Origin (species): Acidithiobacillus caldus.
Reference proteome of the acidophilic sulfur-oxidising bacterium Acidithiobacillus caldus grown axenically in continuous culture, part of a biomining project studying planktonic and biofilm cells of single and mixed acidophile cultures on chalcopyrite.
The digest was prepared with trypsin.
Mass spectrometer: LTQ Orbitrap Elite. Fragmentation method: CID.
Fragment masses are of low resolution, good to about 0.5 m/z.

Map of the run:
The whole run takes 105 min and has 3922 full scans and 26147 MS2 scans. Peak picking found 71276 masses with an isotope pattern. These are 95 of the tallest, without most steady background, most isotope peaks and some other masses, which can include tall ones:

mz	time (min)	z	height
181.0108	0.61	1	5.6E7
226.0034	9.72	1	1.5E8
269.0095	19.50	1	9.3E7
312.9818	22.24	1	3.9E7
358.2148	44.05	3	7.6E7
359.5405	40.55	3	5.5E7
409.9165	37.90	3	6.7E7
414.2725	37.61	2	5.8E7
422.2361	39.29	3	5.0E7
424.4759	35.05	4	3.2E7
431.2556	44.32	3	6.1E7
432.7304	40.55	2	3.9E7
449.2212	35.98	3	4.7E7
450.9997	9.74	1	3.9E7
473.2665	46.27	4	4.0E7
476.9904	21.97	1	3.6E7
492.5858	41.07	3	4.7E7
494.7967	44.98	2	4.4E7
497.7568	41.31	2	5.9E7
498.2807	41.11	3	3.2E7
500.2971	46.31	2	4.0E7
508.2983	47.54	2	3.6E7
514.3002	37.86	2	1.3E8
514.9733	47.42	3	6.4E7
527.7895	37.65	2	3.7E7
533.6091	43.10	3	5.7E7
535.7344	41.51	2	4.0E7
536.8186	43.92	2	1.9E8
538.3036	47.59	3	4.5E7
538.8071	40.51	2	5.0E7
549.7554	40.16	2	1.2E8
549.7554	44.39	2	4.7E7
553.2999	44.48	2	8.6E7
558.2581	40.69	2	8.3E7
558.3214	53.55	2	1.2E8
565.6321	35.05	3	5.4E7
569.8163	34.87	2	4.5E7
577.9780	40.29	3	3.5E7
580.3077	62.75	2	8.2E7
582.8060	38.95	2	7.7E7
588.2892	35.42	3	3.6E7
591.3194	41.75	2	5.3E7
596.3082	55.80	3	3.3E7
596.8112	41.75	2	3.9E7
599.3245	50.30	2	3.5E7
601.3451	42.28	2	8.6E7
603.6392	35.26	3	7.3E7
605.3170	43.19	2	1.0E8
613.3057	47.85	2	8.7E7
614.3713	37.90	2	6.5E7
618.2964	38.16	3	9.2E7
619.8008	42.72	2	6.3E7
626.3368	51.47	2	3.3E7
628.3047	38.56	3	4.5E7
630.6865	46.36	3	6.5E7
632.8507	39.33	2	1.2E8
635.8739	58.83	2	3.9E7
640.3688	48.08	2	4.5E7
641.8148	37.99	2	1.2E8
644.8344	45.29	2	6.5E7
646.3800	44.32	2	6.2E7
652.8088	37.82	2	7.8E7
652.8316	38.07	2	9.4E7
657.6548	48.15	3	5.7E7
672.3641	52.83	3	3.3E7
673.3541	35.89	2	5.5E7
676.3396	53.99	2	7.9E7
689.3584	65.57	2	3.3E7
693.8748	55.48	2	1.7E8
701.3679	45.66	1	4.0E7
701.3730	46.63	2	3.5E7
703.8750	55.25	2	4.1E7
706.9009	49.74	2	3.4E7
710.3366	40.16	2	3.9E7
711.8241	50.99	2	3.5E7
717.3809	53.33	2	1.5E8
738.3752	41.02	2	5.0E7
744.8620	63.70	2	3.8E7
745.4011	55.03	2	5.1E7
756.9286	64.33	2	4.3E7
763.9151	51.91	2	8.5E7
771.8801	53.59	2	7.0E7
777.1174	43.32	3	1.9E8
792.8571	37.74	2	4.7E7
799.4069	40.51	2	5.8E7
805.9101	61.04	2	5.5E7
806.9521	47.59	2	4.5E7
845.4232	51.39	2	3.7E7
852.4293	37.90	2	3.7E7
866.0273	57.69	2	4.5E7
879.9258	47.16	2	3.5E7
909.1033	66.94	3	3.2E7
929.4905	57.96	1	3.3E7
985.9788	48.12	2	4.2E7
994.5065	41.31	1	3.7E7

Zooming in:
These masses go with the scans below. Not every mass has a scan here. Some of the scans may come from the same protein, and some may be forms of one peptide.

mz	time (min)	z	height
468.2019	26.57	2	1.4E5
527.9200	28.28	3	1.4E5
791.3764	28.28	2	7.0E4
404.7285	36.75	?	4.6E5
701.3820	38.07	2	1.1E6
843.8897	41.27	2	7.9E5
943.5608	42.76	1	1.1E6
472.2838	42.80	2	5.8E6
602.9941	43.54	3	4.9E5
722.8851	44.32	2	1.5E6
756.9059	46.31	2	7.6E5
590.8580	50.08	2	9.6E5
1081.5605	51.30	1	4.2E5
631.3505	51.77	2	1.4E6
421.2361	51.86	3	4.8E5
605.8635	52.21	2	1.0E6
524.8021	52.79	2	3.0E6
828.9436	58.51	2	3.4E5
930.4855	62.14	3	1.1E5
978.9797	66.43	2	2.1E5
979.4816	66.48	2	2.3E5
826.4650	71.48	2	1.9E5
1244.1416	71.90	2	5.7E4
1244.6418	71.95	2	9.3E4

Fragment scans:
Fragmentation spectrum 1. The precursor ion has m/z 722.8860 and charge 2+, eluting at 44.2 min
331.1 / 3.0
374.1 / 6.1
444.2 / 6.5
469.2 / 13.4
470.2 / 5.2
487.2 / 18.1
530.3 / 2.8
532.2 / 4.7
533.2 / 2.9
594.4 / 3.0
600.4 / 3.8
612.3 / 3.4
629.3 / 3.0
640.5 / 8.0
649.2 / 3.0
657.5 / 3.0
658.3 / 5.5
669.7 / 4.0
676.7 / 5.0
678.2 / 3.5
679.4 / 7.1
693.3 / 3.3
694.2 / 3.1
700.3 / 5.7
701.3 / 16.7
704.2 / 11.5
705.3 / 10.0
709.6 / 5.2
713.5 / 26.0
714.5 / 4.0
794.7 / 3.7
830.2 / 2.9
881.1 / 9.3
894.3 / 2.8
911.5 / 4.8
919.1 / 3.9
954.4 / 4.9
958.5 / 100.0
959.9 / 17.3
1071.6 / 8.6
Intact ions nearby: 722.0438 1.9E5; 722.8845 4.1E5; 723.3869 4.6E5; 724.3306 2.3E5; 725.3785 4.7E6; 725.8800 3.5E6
Peptide call: (carb)-SDKIPMTVVGAQR
Assignment confidence: 0.85
Source protein: Transcription elongation factor GreA (greA, A0A1E7YU08)
Fragment matches: b4-18 = 469.2; b4 = 487.2; y5 = 530.3; y11(2+) = 600.4; y6-17 = 612.3; y6 = 629.3; y9 = 958.5; y10 or b10 = 1071.6

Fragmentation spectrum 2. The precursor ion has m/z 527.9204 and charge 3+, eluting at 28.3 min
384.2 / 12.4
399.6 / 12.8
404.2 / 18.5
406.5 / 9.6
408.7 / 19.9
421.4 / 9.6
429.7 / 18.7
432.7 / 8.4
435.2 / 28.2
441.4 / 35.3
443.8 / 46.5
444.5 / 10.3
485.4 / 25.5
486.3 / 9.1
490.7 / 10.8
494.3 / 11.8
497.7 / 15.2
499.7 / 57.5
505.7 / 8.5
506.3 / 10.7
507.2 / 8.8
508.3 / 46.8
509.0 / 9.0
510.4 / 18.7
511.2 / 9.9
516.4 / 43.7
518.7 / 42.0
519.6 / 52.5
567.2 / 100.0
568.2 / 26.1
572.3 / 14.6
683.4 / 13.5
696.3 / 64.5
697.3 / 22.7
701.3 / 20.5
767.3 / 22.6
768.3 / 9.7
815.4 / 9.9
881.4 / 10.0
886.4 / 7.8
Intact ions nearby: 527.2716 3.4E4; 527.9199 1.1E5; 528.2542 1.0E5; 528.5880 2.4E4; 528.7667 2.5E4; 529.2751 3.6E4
Peptide call: AKGDLSENAEYDAAK
Assignment confidence: 0.99
Source protein: Transcription elongation factor GreA (greA, A0A1E7YU08)
Fragment matches: y7(2+) = 384.2; y4 = 404.2; y8(2+) = 441.4; b9(2+) = 443.8; y9(2+) = 505.7; b10(2+) = 508.3; y5 = 567.2; y5 isotope = 568.2; b6 = 572.3; y6 = 696.3; y6 isotope = 697.3; b7 = 701.3; y7 = 767.3; y7 isotope = 768.3; b8 = 815.4; y8 = 881.4; b9 = 886.4

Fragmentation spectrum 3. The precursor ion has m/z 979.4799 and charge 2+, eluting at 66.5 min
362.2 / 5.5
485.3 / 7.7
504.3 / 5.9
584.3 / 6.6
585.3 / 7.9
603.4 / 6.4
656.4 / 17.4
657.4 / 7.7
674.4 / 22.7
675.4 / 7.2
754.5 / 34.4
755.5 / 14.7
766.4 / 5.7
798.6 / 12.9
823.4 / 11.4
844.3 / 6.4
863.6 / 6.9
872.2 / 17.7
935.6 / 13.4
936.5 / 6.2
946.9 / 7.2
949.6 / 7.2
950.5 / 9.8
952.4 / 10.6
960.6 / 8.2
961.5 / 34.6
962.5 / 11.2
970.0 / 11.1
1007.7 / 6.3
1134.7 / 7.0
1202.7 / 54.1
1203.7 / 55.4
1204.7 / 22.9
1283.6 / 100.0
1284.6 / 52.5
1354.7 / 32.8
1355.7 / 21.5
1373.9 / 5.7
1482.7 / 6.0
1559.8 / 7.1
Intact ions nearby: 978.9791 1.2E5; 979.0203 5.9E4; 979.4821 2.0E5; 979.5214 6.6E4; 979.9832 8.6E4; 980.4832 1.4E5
Peptide call: TLFLQAPSFEGFDGGAGSR as its M+1 isotope
Assignment confidence: 0.99
Source protein: Hopanoid biosynthesis associated radical SAM protein HpnJ (BAE27_12995, A0A1E7YK88)
Fragment matches: b3 = 362.2; y6 = 504.3; b5-18 = 585.3; b5 = 603.4; b6-18 = 656.4; b6 = 674.4; b6 isotope = 675.4; b7-17 = 754.5; b7-17 isotope = 755.5; y8 = 766.4; y16(2+) = 798.6; y9 = 823.4; y17(2+) = 872.2; y10 = 952.4; precursor-18(2+) = 970.0; b10 = 1134.7; y13 = 1283.6; y13 isotope = 1284.6; y14 = 1354.7; y14 isotope = 1355.7

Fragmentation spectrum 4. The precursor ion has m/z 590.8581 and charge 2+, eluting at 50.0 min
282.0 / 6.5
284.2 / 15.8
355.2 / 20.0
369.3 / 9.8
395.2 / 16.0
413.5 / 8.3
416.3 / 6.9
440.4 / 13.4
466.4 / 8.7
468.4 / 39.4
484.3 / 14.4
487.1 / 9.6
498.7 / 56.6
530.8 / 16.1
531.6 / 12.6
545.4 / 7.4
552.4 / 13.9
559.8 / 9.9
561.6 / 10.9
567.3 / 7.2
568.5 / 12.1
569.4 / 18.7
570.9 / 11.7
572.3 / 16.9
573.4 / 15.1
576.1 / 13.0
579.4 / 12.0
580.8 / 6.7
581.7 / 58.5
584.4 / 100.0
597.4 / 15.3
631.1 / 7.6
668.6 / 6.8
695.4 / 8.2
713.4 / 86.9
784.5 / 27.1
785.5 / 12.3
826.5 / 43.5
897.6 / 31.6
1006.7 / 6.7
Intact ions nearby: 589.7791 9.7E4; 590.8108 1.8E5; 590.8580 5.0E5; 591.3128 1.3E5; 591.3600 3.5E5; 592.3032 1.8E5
Peptide call: ALVALEPALQR
Assignment confidence: 0.99
Source protein: Chromosome partitioning protein ParB (BAE27_14980, A0A1E7YWR8)
Fragment matches: b3 = 284.2; b4 = 355.2; y3 = 416.3; a5 or y8-18(2+) = 440.4; b5 = 468.4; y9(2+) = 498.7; y5-17 = 567.3; a6 = 569.4; b6-18 = 579.4; precursor-18(2+) = 581.7; y5 = 584.4; b6 = 597.4; y6-18 = 695.4; y6 = 713.4; y7 = 826.5; y8 = 897.6; b10 = 1006.7

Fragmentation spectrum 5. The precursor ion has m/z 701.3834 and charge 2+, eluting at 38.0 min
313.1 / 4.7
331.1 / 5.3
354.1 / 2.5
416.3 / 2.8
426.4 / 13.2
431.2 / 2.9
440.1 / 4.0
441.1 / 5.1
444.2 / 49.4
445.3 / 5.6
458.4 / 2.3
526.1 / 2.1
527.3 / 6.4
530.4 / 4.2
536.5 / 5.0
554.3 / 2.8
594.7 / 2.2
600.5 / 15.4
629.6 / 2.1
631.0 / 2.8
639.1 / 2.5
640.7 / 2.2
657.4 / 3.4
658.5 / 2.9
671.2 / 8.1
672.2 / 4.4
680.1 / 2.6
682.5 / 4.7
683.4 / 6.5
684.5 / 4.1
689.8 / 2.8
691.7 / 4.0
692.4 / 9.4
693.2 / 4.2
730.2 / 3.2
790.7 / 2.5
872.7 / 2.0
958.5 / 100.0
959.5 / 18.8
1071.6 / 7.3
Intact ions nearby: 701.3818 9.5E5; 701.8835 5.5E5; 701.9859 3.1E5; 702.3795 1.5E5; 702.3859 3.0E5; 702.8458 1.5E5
Against scan 1, this peptide measures about 43.01 Da lighter. Recurring here: that scan's y5, y9 and y11(2+). Shifted by that mass: that scan's b4 to 444.2.
Peptide call: SDKIPMTVVGAQR
Assignment confidence: 0.99
Source protein: Transcription elongation factor GreA (greA, A0A1E7YU08)
Fragment matches: b3-18 = 313.1; b3 = 331.1; a4 = 416.3; b4-18 = 426.4; y4 = 431.2; b4 = 444.2; b4 isotope = 445.3; y5 = 530.4; y11(2+) = 600.5; precursor-18(2+) = 692.4; y9 = 958.5; y9 isotope = 959.5

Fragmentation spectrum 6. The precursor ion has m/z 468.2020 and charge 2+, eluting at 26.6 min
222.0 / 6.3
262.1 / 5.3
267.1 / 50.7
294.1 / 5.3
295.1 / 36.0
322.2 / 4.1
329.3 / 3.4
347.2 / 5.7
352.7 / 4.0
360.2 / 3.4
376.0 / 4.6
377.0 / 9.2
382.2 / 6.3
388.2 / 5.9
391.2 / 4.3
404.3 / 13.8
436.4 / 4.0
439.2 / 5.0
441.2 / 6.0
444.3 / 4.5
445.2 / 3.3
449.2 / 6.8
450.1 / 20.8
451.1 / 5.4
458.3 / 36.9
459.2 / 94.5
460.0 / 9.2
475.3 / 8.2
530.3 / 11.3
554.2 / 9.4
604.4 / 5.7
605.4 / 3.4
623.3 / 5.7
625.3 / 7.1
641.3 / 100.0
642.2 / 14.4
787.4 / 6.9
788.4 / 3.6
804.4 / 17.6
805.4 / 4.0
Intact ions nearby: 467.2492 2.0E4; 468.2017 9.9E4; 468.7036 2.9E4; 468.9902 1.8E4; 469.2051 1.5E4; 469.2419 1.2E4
Peptide call: MYSYESR
Assignment confidence: 0.99
Source protein: Uncharacterized protein (BAE30_06655, A0A1E7YWN8)
Fragment matches: y2 = 262.1; a2 = 267.1; b2 = 295.1; b3 = 382.2; y3 = 391.2; precursor-18(2+) = 459.2; precursor-17(2+) = 460.0; y4 = 554.2; y5-18 = 623.3; y5 = 641.3; y5 isotope = 642.2; y6 = 804.4; y6 isotope = 805.4

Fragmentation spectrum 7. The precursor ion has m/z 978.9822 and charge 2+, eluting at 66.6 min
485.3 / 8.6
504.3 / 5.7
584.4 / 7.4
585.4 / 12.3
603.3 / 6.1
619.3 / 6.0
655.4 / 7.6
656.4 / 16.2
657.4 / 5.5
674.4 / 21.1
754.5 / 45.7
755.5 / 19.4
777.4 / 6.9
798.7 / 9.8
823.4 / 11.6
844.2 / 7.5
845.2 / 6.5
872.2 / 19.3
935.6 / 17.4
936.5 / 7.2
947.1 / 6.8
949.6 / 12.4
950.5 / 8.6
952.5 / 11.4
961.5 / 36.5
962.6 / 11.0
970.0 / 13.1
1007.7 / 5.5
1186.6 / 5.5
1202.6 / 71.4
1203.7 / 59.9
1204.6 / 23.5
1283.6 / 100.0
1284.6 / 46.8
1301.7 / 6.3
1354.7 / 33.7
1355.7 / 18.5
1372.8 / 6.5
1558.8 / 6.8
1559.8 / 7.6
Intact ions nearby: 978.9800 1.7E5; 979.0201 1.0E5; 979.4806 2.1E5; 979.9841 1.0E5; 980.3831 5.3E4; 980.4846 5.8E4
Peptide call: TLFLQAPSFEGFDGGAGSR
Assignment confidence: 0.99
Source protein: Hopanoid biosynthesis associated radical SAM protein HpnJ (BAE27_12995, A0A1E7YK88)
Fragment matches: y6 = 504.3; b5-18 = 585.4; b5 = 603.3; y7 = 619.3; b6-18 = 656.4; b6 = 674.4; b7-17 = 754.5; b7-17 isotope = 755.5; y16(2+) = 798.7; y9 = 823.4; y17(2+) = 872.2; y10 = 952.5; precursor-18(2+) = 970.0; y12 = 1186.6; y13 = 1283.6; y13 isotope = 1284.6; y14 = 1354.7; y14 isotope = 1355.7

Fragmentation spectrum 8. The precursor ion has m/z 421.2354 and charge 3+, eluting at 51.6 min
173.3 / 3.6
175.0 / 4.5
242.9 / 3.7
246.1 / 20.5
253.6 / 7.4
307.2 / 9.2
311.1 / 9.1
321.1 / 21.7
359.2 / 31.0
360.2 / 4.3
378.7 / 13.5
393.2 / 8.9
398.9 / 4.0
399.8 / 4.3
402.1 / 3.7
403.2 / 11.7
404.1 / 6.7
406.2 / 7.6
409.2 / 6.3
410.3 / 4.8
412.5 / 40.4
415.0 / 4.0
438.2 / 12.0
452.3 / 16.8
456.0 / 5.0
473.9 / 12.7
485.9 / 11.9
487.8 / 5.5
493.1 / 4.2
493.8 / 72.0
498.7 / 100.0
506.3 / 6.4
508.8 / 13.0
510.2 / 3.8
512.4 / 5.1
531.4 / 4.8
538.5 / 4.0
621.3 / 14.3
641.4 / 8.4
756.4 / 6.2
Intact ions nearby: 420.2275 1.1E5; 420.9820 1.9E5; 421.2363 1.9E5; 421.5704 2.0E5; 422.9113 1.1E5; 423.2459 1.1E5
Peptide call: IREIEDFLAR
Assignment confidence: 0.99
Source protein: Transcription elongation factor GreA (greA, A0A1E7YU08)
Fragment matches: y1 = 175.0; y2 = 246.1; y5(2+) = 311.1; b5(2+) = 321.1; y3 = 359.2; y3 isotope = 360.2; b6(2+) = 378.7; b7(2+) = 452.3; y4 = 506.3; b8(2+) = 508.8; b4 = 512.4; y5 = 621.3; b5 = 641.4; b6 = 756.4

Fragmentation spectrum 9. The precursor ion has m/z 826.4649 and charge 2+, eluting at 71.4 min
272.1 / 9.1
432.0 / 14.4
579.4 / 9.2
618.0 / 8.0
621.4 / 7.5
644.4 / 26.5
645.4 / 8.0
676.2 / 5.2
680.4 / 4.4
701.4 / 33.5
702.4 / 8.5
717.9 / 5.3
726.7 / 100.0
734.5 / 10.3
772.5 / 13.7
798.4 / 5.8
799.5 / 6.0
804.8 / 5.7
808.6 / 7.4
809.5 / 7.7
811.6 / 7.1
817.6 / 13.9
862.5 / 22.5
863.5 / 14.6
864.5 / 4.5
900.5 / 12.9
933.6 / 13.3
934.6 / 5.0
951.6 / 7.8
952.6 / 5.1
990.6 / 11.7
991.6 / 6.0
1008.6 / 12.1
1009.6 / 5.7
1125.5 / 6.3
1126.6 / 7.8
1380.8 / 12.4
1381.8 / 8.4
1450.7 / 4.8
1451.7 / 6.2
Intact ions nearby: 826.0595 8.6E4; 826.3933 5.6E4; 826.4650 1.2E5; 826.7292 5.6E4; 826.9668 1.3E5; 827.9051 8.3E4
Peptide call: SIPLDLLQAGPFQPR
Assignment confidence: 0.99
Source protein: Chromosome partitioning protein ParB (BAE27_14980, A0A1E7YWR8)
Fragment matches: y2 = 272.1; y5 = 644.4; y5 isotope = 645.4; y6 = 701.4; y6 isotope = 702.4; y13(2+) = 726.7; b7-18 = 734.5; y7 = 772.5; precursor-18(2+) = 817.6; b8-18 = 862.5; y8 = 900.5; b9-18 = 933.6; b9 = 951.6; b9 isotope = 952.6; b10-18 = 990.6; b10 = 1008.6; b10 isotope = 1009.6; y10 = 1126.6; b13 = 1380.8; b13 isotope = 1381.8; y13 = 1451.7

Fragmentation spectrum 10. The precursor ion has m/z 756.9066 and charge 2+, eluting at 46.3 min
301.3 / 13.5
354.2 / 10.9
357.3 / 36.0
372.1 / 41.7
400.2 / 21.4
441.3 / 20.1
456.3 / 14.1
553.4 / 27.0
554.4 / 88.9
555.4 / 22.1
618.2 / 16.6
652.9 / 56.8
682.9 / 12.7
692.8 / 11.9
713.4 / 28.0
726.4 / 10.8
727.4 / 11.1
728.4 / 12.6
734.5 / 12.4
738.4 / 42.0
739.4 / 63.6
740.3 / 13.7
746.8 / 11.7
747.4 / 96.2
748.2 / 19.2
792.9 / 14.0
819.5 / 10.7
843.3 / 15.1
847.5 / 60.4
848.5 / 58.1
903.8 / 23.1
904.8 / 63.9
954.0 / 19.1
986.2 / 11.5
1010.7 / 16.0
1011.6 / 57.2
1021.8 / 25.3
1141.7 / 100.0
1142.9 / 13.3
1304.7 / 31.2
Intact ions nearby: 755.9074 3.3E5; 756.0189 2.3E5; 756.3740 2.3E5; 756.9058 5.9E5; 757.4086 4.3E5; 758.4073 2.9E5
Peptide call: AHYPQMQIGLVGAK
Assignment confidence: 0.50
Source protein: Hopanoid biosynthesis associated radical SAM protein HpnJ (BAE27_12995, A0A1E7YK88), if the peptide is right
Fragment matches: b3-18 = 354.2; y4-17 = 357.3; b3 = 372.1; a4 = 441.3; y12(2+) = 652.9; b6 = 728.4; precursor-18(2+) = 747.4; y11 = 1141.7; y12 = 1304.7

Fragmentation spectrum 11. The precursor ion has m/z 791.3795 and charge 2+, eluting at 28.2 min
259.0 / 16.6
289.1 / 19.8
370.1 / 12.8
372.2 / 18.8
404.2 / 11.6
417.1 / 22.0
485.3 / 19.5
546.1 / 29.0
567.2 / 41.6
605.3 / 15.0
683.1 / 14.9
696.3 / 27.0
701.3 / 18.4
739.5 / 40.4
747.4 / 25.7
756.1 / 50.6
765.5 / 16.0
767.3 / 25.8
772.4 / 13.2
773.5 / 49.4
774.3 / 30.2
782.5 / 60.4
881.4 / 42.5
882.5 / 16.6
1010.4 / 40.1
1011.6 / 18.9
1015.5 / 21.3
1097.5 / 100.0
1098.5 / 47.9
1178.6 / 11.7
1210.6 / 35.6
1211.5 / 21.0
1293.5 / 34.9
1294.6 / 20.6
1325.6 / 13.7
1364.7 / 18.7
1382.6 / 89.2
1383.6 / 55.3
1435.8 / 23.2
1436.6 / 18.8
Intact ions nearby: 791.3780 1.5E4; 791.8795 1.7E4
The same neutral mass as scan 2, in a different charge state and at about the same time. The peaks in common include scan 2's b7, y4, y5, y6, y7 and y8.
Peptide call: AKGDLSENAEYDAAK
Assignment confidence: 0.99
Source protein: Transcription elongation factor GreA (greA, A0A1E7YU08)
Fragment matches: y3 = 289.1; b4 = 372.2; y4 = 404.2; b5 = 485.3; y5 = 567.2; y6 = 696.3; b7 = 701.3; y14(2+) = 756.1; y7 = 767.3; precursor-18(2+) = 782.5; y8 = 881.4; y8 isotope = 882.5; y9 = 1010.4; y9 isotope = 1011.6; b10 = 1015.5; y10 = 1097.5; y10 isotope = 1098.5; b11 = 1178.6; y11 = 1210.6; y11 isotope = 1211.5; b12 = 1293.5; b12 isotope = 1294.6; y12 = 1325.6; y13 = 1382.6; y13 isotope = 1383.6

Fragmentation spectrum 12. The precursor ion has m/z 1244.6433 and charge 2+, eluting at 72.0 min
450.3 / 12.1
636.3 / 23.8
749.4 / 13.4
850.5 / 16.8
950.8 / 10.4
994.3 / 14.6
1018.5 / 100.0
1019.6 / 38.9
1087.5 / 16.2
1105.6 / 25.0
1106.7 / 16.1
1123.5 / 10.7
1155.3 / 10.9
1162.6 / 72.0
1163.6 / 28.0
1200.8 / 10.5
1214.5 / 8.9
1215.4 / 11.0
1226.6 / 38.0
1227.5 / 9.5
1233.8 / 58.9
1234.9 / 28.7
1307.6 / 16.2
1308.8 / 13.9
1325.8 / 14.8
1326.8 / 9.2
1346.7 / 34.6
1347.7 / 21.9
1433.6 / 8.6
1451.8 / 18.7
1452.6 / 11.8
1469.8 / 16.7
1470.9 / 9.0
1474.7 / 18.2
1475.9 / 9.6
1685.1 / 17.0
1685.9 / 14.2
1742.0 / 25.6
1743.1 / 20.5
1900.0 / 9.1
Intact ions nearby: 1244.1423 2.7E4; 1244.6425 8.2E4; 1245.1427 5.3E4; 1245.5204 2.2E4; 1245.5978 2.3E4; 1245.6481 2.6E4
Peptide call: ADQWSGTGPLQLAGSPATLSVFAGR as its M+1 isotope
Assignment confidence: 0.99
Source protein: Uncharacterized protein (BAE30_06655, A0A1E7YWN8)
Fragment matches: y4 = 450.3; y6 = 636.3; y7 = 749.4; y8 = 850.5; y20(2+) = 950.8; y21(2+) = 994.3; y10 = 1018.5; y10 isotope = 1019.6; y11-18 or y22(2+) = 1087.5; y11 = 1105.6; y11 isotope = 1106.7; b11-18 = 1123.5; y12 = 1162.6; y12 isotope = 1163.6; a12 = 1226.6; y13 = 1233.8; y13 isotope = 1234.9; b13-18 = 1307.6; b13-18 isotope = 1308.8; b13 = 1325.8; b13 isotope = 1326.8; y14 = 1346.7; y14 isotope = 1347.7; b15-18 = 1451.8; b15 = 1469.8; b15 isotope = 1470.9; y15 = 1474.7; y17 = 1685.1; y17 isotope = 1685.9; y18 = 1742.0; y18 isotope = 1743.1; y20 = 1900.0

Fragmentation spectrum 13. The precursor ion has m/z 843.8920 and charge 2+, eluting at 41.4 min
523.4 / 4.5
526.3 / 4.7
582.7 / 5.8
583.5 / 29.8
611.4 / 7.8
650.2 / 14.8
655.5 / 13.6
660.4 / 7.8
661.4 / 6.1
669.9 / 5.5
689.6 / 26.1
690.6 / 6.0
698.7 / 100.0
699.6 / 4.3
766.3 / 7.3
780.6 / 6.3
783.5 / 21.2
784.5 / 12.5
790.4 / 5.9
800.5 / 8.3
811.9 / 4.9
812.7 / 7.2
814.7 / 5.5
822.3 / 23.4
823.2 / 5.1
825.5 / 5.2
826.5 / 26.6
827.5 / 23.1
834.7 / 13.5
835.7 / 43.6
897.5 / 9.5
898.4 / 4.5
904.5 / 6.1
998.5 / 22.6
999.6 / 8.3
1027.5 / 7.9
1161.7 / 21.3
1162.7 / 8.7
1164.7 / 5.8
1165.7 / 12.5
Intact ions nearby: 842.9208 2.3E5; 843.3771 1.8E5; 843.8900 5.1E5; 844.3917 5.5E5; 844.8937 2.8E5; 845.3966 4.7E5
Peptide call: AGYPHYTNPYFSNR
Assignment confidence: 0.99
Source protein: Uncharacterized protein (BAE30_06655, A0A1E7YWN8)
Fragment matches: y4 = 523.4; b5 = 526.3; y10(2+) = 650.2; b6 or y11-18(2+) = 689.6; y11(2+) = 698.7; y6 = 783.5; y6 isotope = 784.5; b7 = 790.4; y7 = 897.5; y7 isotope = 898.4; b8 = 904.5; y8 = 998.5; y8 isotope = 999.6; y9 = 1161.7; y9 isotope = 1162.7; b10 = 1164.7

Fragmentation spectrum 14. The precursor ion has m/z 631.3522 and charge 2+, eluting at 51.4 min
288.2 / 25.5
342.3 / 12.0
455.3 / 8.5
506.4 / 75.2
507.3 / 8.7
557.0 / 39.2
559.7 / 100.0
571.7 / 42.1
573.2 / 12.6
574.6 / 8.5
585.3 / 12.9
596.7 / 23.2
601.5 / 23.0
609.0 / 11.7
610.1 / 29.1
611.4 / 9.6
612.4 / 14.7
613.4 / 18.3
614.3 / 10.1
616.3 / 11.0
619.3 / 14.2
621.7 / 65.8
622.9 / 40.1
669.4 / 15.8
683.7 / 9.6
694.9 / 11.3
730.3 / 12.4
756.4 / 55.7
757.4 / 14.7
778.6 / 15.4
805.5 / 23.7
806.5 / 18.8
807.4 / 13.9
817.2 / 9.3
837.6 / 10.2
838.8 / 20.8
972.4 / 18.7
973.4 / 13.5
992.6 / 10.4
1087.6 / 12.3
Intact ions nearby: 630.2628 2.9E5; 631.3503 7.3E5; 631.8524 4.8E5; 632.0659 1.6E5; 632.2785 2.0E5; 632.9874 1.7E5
Peptide call: IREIEDFLAR
Assignment confidence: 0.99
Source protein: Transcription elongation factor GreA (greA, A0A1E7YU08)
Fragment matches: y3-17 = 342.3; y4 = 506.4; y4 isotope = 507.3; b6 = 756.4; b6 isotope = 757.4; y8 = 992.6; b9 = 1087.6

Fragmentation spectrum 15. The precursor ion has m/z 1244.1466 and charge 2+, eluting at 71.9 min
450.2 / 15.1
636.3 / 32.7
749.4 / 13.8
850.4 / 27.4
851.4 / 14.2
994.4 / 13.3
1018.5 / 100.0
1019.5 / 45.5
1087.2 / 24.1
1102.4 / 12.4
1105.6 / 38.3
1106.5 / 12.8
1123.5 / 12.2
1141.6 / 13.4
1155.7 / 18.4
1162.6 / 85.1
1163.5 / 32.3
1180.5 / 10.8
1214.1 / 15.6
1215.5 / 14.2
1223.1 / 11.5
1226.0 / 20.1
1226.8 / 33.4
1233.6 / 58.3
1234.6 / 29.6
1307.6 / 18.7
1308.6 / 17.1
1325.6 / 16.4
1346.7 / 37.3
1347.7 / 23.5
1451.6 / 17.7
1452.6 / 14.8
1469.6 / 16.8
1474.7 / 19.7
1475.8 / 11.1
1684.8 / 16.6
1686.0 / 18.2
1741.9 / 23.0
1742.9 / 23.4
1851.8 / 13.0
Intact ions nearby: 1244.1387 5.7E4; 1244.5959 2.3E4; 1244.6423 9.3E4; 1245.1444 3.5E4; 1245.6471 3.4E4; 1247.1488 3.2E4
Peptide call: ADQWSGTGPLQLAGSPATLSVFAGR
Assignment confidence: 0.99
Source protein: Uncharacterized protein (BAE30_06655, A0A1E7YWN8)
Fragment matches: y4 = 450.2; y6 = 636.3; y7 = 749.4; y8 = 850.4; y8 isotope = 851.4; y10 = 1018.5; y10 isotope = 1019.5; y22(2+) = 1087.2; y11 = 1105.6; y11 isotope = 1106.5; b11-18 = 1123.5; b11 = 1141.6; y12 = 1162.6; y12 isotope = 1163.5; y13 = 1233.6; y13 isotope = 1234.6; b13-18 = 1307.6; b13 = 1325.6; y14 = 1346.7; y14 isotope = 1347.7; b15-18 = 1451.6; b15 = 1469.6; y15 = 1474.7; y15 isotope = 1475.8; y17 = 1684.8; y17 isotope = 1686.0; y18 = 1741.9; y18 isotope = 1742.9; b19 = 1851.8

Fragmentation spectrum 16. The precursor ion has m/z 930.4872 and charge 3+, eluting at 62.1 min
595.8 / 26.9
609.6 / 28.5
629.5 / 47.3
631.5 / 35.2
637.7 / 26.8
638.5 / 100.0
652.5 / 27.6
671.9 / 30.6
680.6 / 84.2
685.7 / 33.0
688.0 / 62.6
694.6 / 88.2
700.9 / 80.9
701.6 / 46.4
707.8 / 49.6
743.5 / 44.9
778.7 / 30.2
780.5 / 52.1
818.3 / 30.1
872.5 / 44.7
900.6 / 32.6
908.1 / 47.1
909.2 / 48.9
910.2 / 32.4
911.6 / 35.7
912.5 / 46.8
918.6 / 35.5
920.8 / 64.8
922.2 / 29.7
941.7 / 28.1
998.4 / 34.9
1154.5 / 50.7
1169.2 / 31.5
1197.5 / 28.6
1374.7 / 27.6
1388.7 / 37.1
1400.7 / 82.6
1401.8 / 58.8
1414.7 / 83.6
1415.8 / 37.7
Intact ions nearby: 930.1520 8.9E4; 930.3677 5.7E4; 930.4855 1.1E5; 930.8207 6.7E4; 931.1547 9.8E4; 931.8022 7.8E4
Peptide call: EINPHTIQVSLAAPYPGTYLYNQAK as its M+1 isotope
Assignment confidence: 0.60
Source protein: Hopanoid biosynthesis associated radical SAM protein HpnJ (BAE27_12995, A0A1E7YK88), if the peptide is right
Fragment matches: b12(2+) = 652.5; b13(2+) = 688.0; y12(2+) = 707.8; y13(2+) = 743.5; b15(2+) = 818.3; y10 = 1154.5; b13 = 1374.7; y12 = 1414.7; y12 isotope = 1415.8

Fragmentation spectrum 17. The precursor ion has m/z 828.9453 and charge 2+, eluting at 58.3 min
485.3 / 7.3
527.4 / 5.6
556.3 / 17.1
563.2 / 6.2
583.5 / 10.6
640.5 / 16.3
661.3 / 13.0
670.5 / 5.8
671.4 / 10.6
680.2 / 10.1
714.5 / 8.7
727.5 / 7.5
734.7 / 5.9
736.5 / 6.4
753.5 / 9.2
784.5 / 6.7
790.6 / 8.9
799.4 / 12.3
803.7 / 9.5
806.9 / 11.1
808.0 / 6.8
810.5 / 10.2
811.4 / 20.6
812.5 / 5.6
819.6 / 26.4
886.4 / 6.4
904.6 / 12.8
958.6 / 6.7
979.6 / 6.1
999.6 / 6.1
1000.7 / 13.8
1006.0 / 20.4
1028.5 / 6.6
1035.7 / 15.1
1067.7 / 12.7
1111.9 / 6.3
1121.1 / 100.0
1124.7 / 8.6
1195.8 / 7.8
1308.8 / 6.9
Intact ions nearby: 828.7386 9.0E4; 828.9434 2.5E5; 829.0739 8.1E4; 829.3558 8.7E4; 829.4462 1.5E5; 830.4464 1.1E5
Peptide call: NAYLQYTYGPVVLR
Assignment confidence: 0.99
Source protein: Uncharacterized protein (BAE30_06655, A0A1E7YWN8)
Fragment matches: y5 = 583.5; y6 = 640.5; y12-18(2+) = 727.5; b6-17 = 736.5; b6 = 753.5; y7 = 803.7; y8 = 904.6; b8-18 = 999.6; y9 = 1067.7; y10 = 1195.8; y11 = 1308.8

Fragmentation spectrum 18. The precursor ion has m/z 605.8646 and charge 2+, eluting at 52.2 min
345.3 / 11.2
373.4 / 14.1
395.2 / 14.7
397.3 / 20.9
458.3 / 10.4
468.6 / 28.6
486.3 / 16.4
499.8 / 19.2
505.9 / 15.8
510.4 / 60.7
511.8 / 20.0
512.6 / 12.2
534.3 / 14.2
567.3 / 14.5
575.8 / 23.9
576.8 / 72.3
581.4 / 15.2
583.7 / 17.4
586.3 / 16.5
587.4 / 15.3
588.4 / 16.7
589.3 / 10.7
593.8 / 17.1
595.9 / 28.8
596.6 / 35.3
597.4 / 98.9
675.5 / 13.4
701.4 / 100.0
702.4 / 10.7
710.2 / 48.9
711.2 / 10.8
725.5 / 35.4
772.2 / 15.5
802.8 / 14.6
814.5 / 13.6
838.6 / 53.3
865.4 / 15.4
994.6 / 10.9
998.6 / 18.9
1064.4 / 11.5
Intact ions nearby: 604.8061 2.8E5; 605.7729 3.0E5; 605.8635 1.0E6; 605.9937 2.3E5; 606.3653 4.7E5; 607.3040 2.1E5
Peptide call: SEGVLQPILVR
Assignment confidence: 0.99
Source protein: Chromosome partitioning protein ParB (BAE27_14980, A0A1E7YWR8)
Fragment matches: a4 = 345.3; b4 = 373.4; b5 = 486.3; precursor-18(2+) = 596.6; y5 = 597.4; y6 = 725.5; y7 = 838.6; y9 = 994.6

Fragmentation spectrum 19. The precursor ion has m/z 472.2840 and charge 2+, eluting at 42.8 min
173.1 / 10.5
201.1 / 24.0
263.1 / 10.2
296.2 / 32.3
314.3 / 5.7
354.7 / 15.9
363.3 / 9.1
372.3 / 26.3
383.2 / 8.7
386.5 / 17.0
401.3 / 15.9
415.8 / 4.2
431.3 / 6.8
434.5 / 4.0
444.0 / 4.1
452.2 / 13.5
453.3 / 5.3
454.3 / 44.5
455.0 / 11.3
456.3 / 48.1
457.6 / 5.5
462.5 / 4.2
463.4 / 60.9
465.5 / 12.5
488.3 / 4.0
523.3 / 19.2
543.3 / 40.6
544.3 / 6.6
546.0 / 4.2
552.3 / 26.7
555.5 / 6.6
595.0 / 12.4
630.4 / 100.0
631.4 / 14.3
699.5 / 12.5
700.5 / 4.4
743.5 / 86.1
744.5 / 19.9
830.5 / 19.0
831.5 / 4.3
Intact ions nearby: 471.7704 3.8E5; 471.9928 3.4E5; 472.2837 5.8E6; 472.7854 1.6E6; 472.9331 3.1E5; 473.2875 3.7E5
Peptide call: ISISSPLAR
Assignment confidence: 0.99
Source protein: Transcription elongation factor GreA (greA, A0A1E7YU08)
Fragment matches: a2 = 173.1; b2 = 201.1; b3-18 = 296.2; b3 = 314.3; y7-18(2+) = 363.3; y7(2+) = 372.3; b4-18 = 383.2; b4 = 401.3; y8(2+) = 415.8; y4 = 456.3; precursor-18(2+) = 463.4; b5 = 488.3; y5 = 543.3; y5 isotope = 544.3; y6 = 630.4; y6 isotope = 631.4; y7 = 743.5; y7 isotope = 744.5; y8 = 830.5; y8 isotope = 831.5

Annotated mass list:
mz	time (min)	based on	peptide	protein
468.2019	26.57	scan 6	MYSYESR	Uncharacterized protein (A0A1E7YWN8)
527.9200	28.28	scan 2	AKGDLSENAEYDAAK	greA
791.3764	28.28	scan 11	AKGDLSENAEYDAAK	greA
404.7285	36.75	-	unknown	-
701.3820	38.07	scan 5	SDKIPMTVVGAQR	greA
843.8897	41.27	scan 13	AGYPHYTNPYFSNR	Uncharacterized protein (A0A1E7YWN8)
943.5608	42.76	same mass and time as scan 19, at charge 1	ISISSPLAR	greA
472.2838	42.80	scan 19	ISISSPLAR	greA
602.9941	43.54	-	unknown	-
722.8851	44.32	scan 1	(carb)-SDKIPMTVVGAQR	greA
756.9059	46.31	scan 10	AHYPQMQIGLVGAK (only a guess)	Hopanoid biosynthesis associated radical SAM protein HpnJ (A0A1E7YK88), if the peptide is right
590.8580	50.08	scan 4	ALVALEPALQR	Chromosome partitioning protein ParB (A0A1E7YWR8)
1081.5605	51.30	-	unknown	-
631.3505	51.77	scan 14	IREIEDFLAR	greA
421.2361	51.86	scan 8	IREIEDFLAR	greA
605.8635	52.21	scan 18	SEGVLQPILVR	Chromosome partitioning protein ParB (A0A1E7YWR8)
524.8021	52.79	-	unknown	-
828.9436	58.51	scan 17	NAYLQYTYGPVVLR	Uncharacterized protein (A0A1E7YWN8)
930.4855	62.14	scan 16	EINPHTIQVSLAAPYPGTYLYNQAK as its M+1 isotope (uncertain)	Hopanoid biosynthesis associated radical SAM protein HpnJ (A0A1E7YK88), if the peptide is right
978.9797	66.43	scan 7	TLFLQAPSFEGFDGGAGSR	Hopanoid biosynthesis associated radical SAM protein HpnJ (A0A1E7YK88)
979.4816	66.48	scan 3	TLFLQAPSFEGFDGGAGSR as its M+1 isotope	Hopanoid biosynthesis associated radical SAM protein HpnJ (A0A1E7YK88)
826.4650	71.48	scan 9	SIPLDLLQAGPFQPR	Chromosome partitioning protein ParB (A0A1E7YWR8)
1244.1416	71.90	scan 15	ADQWSGTGPLQLAGSPATLSVFAGR	Uncharacterized protein (A0A1E7YWN8)
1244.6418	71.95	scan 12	ADQWSGTGPLQLAGSPATLSVFAGR as its M+1 isotope	Uncharacterized protein (A0A1E7YWN8)

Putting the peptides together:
- Scans 1, 2, 5, 8, 11, 14 and 19: 4 peptides of Transcription elongation factor GreA (greA, A0A1E7YU08). These scans cover residues 2-14, 39-53, 63-72 and 120-128 of its 158 residues.
- Scans 4, 9 and 18: 3 peptides of Chromosome partitioning protein ParB (BAE27_14980, A0A1E7YWR8). These scans cover residues 26-40, 57-67 and 183-193 of its 280 residues.
- Scans 6, 12, 13, 15 and 17: 4 peptides of Uncharacterized protein (BAE30_06655, A0A1E7YWN8). These scans cover residues 74-87, 125-156 and 402-415 of its 422 residues.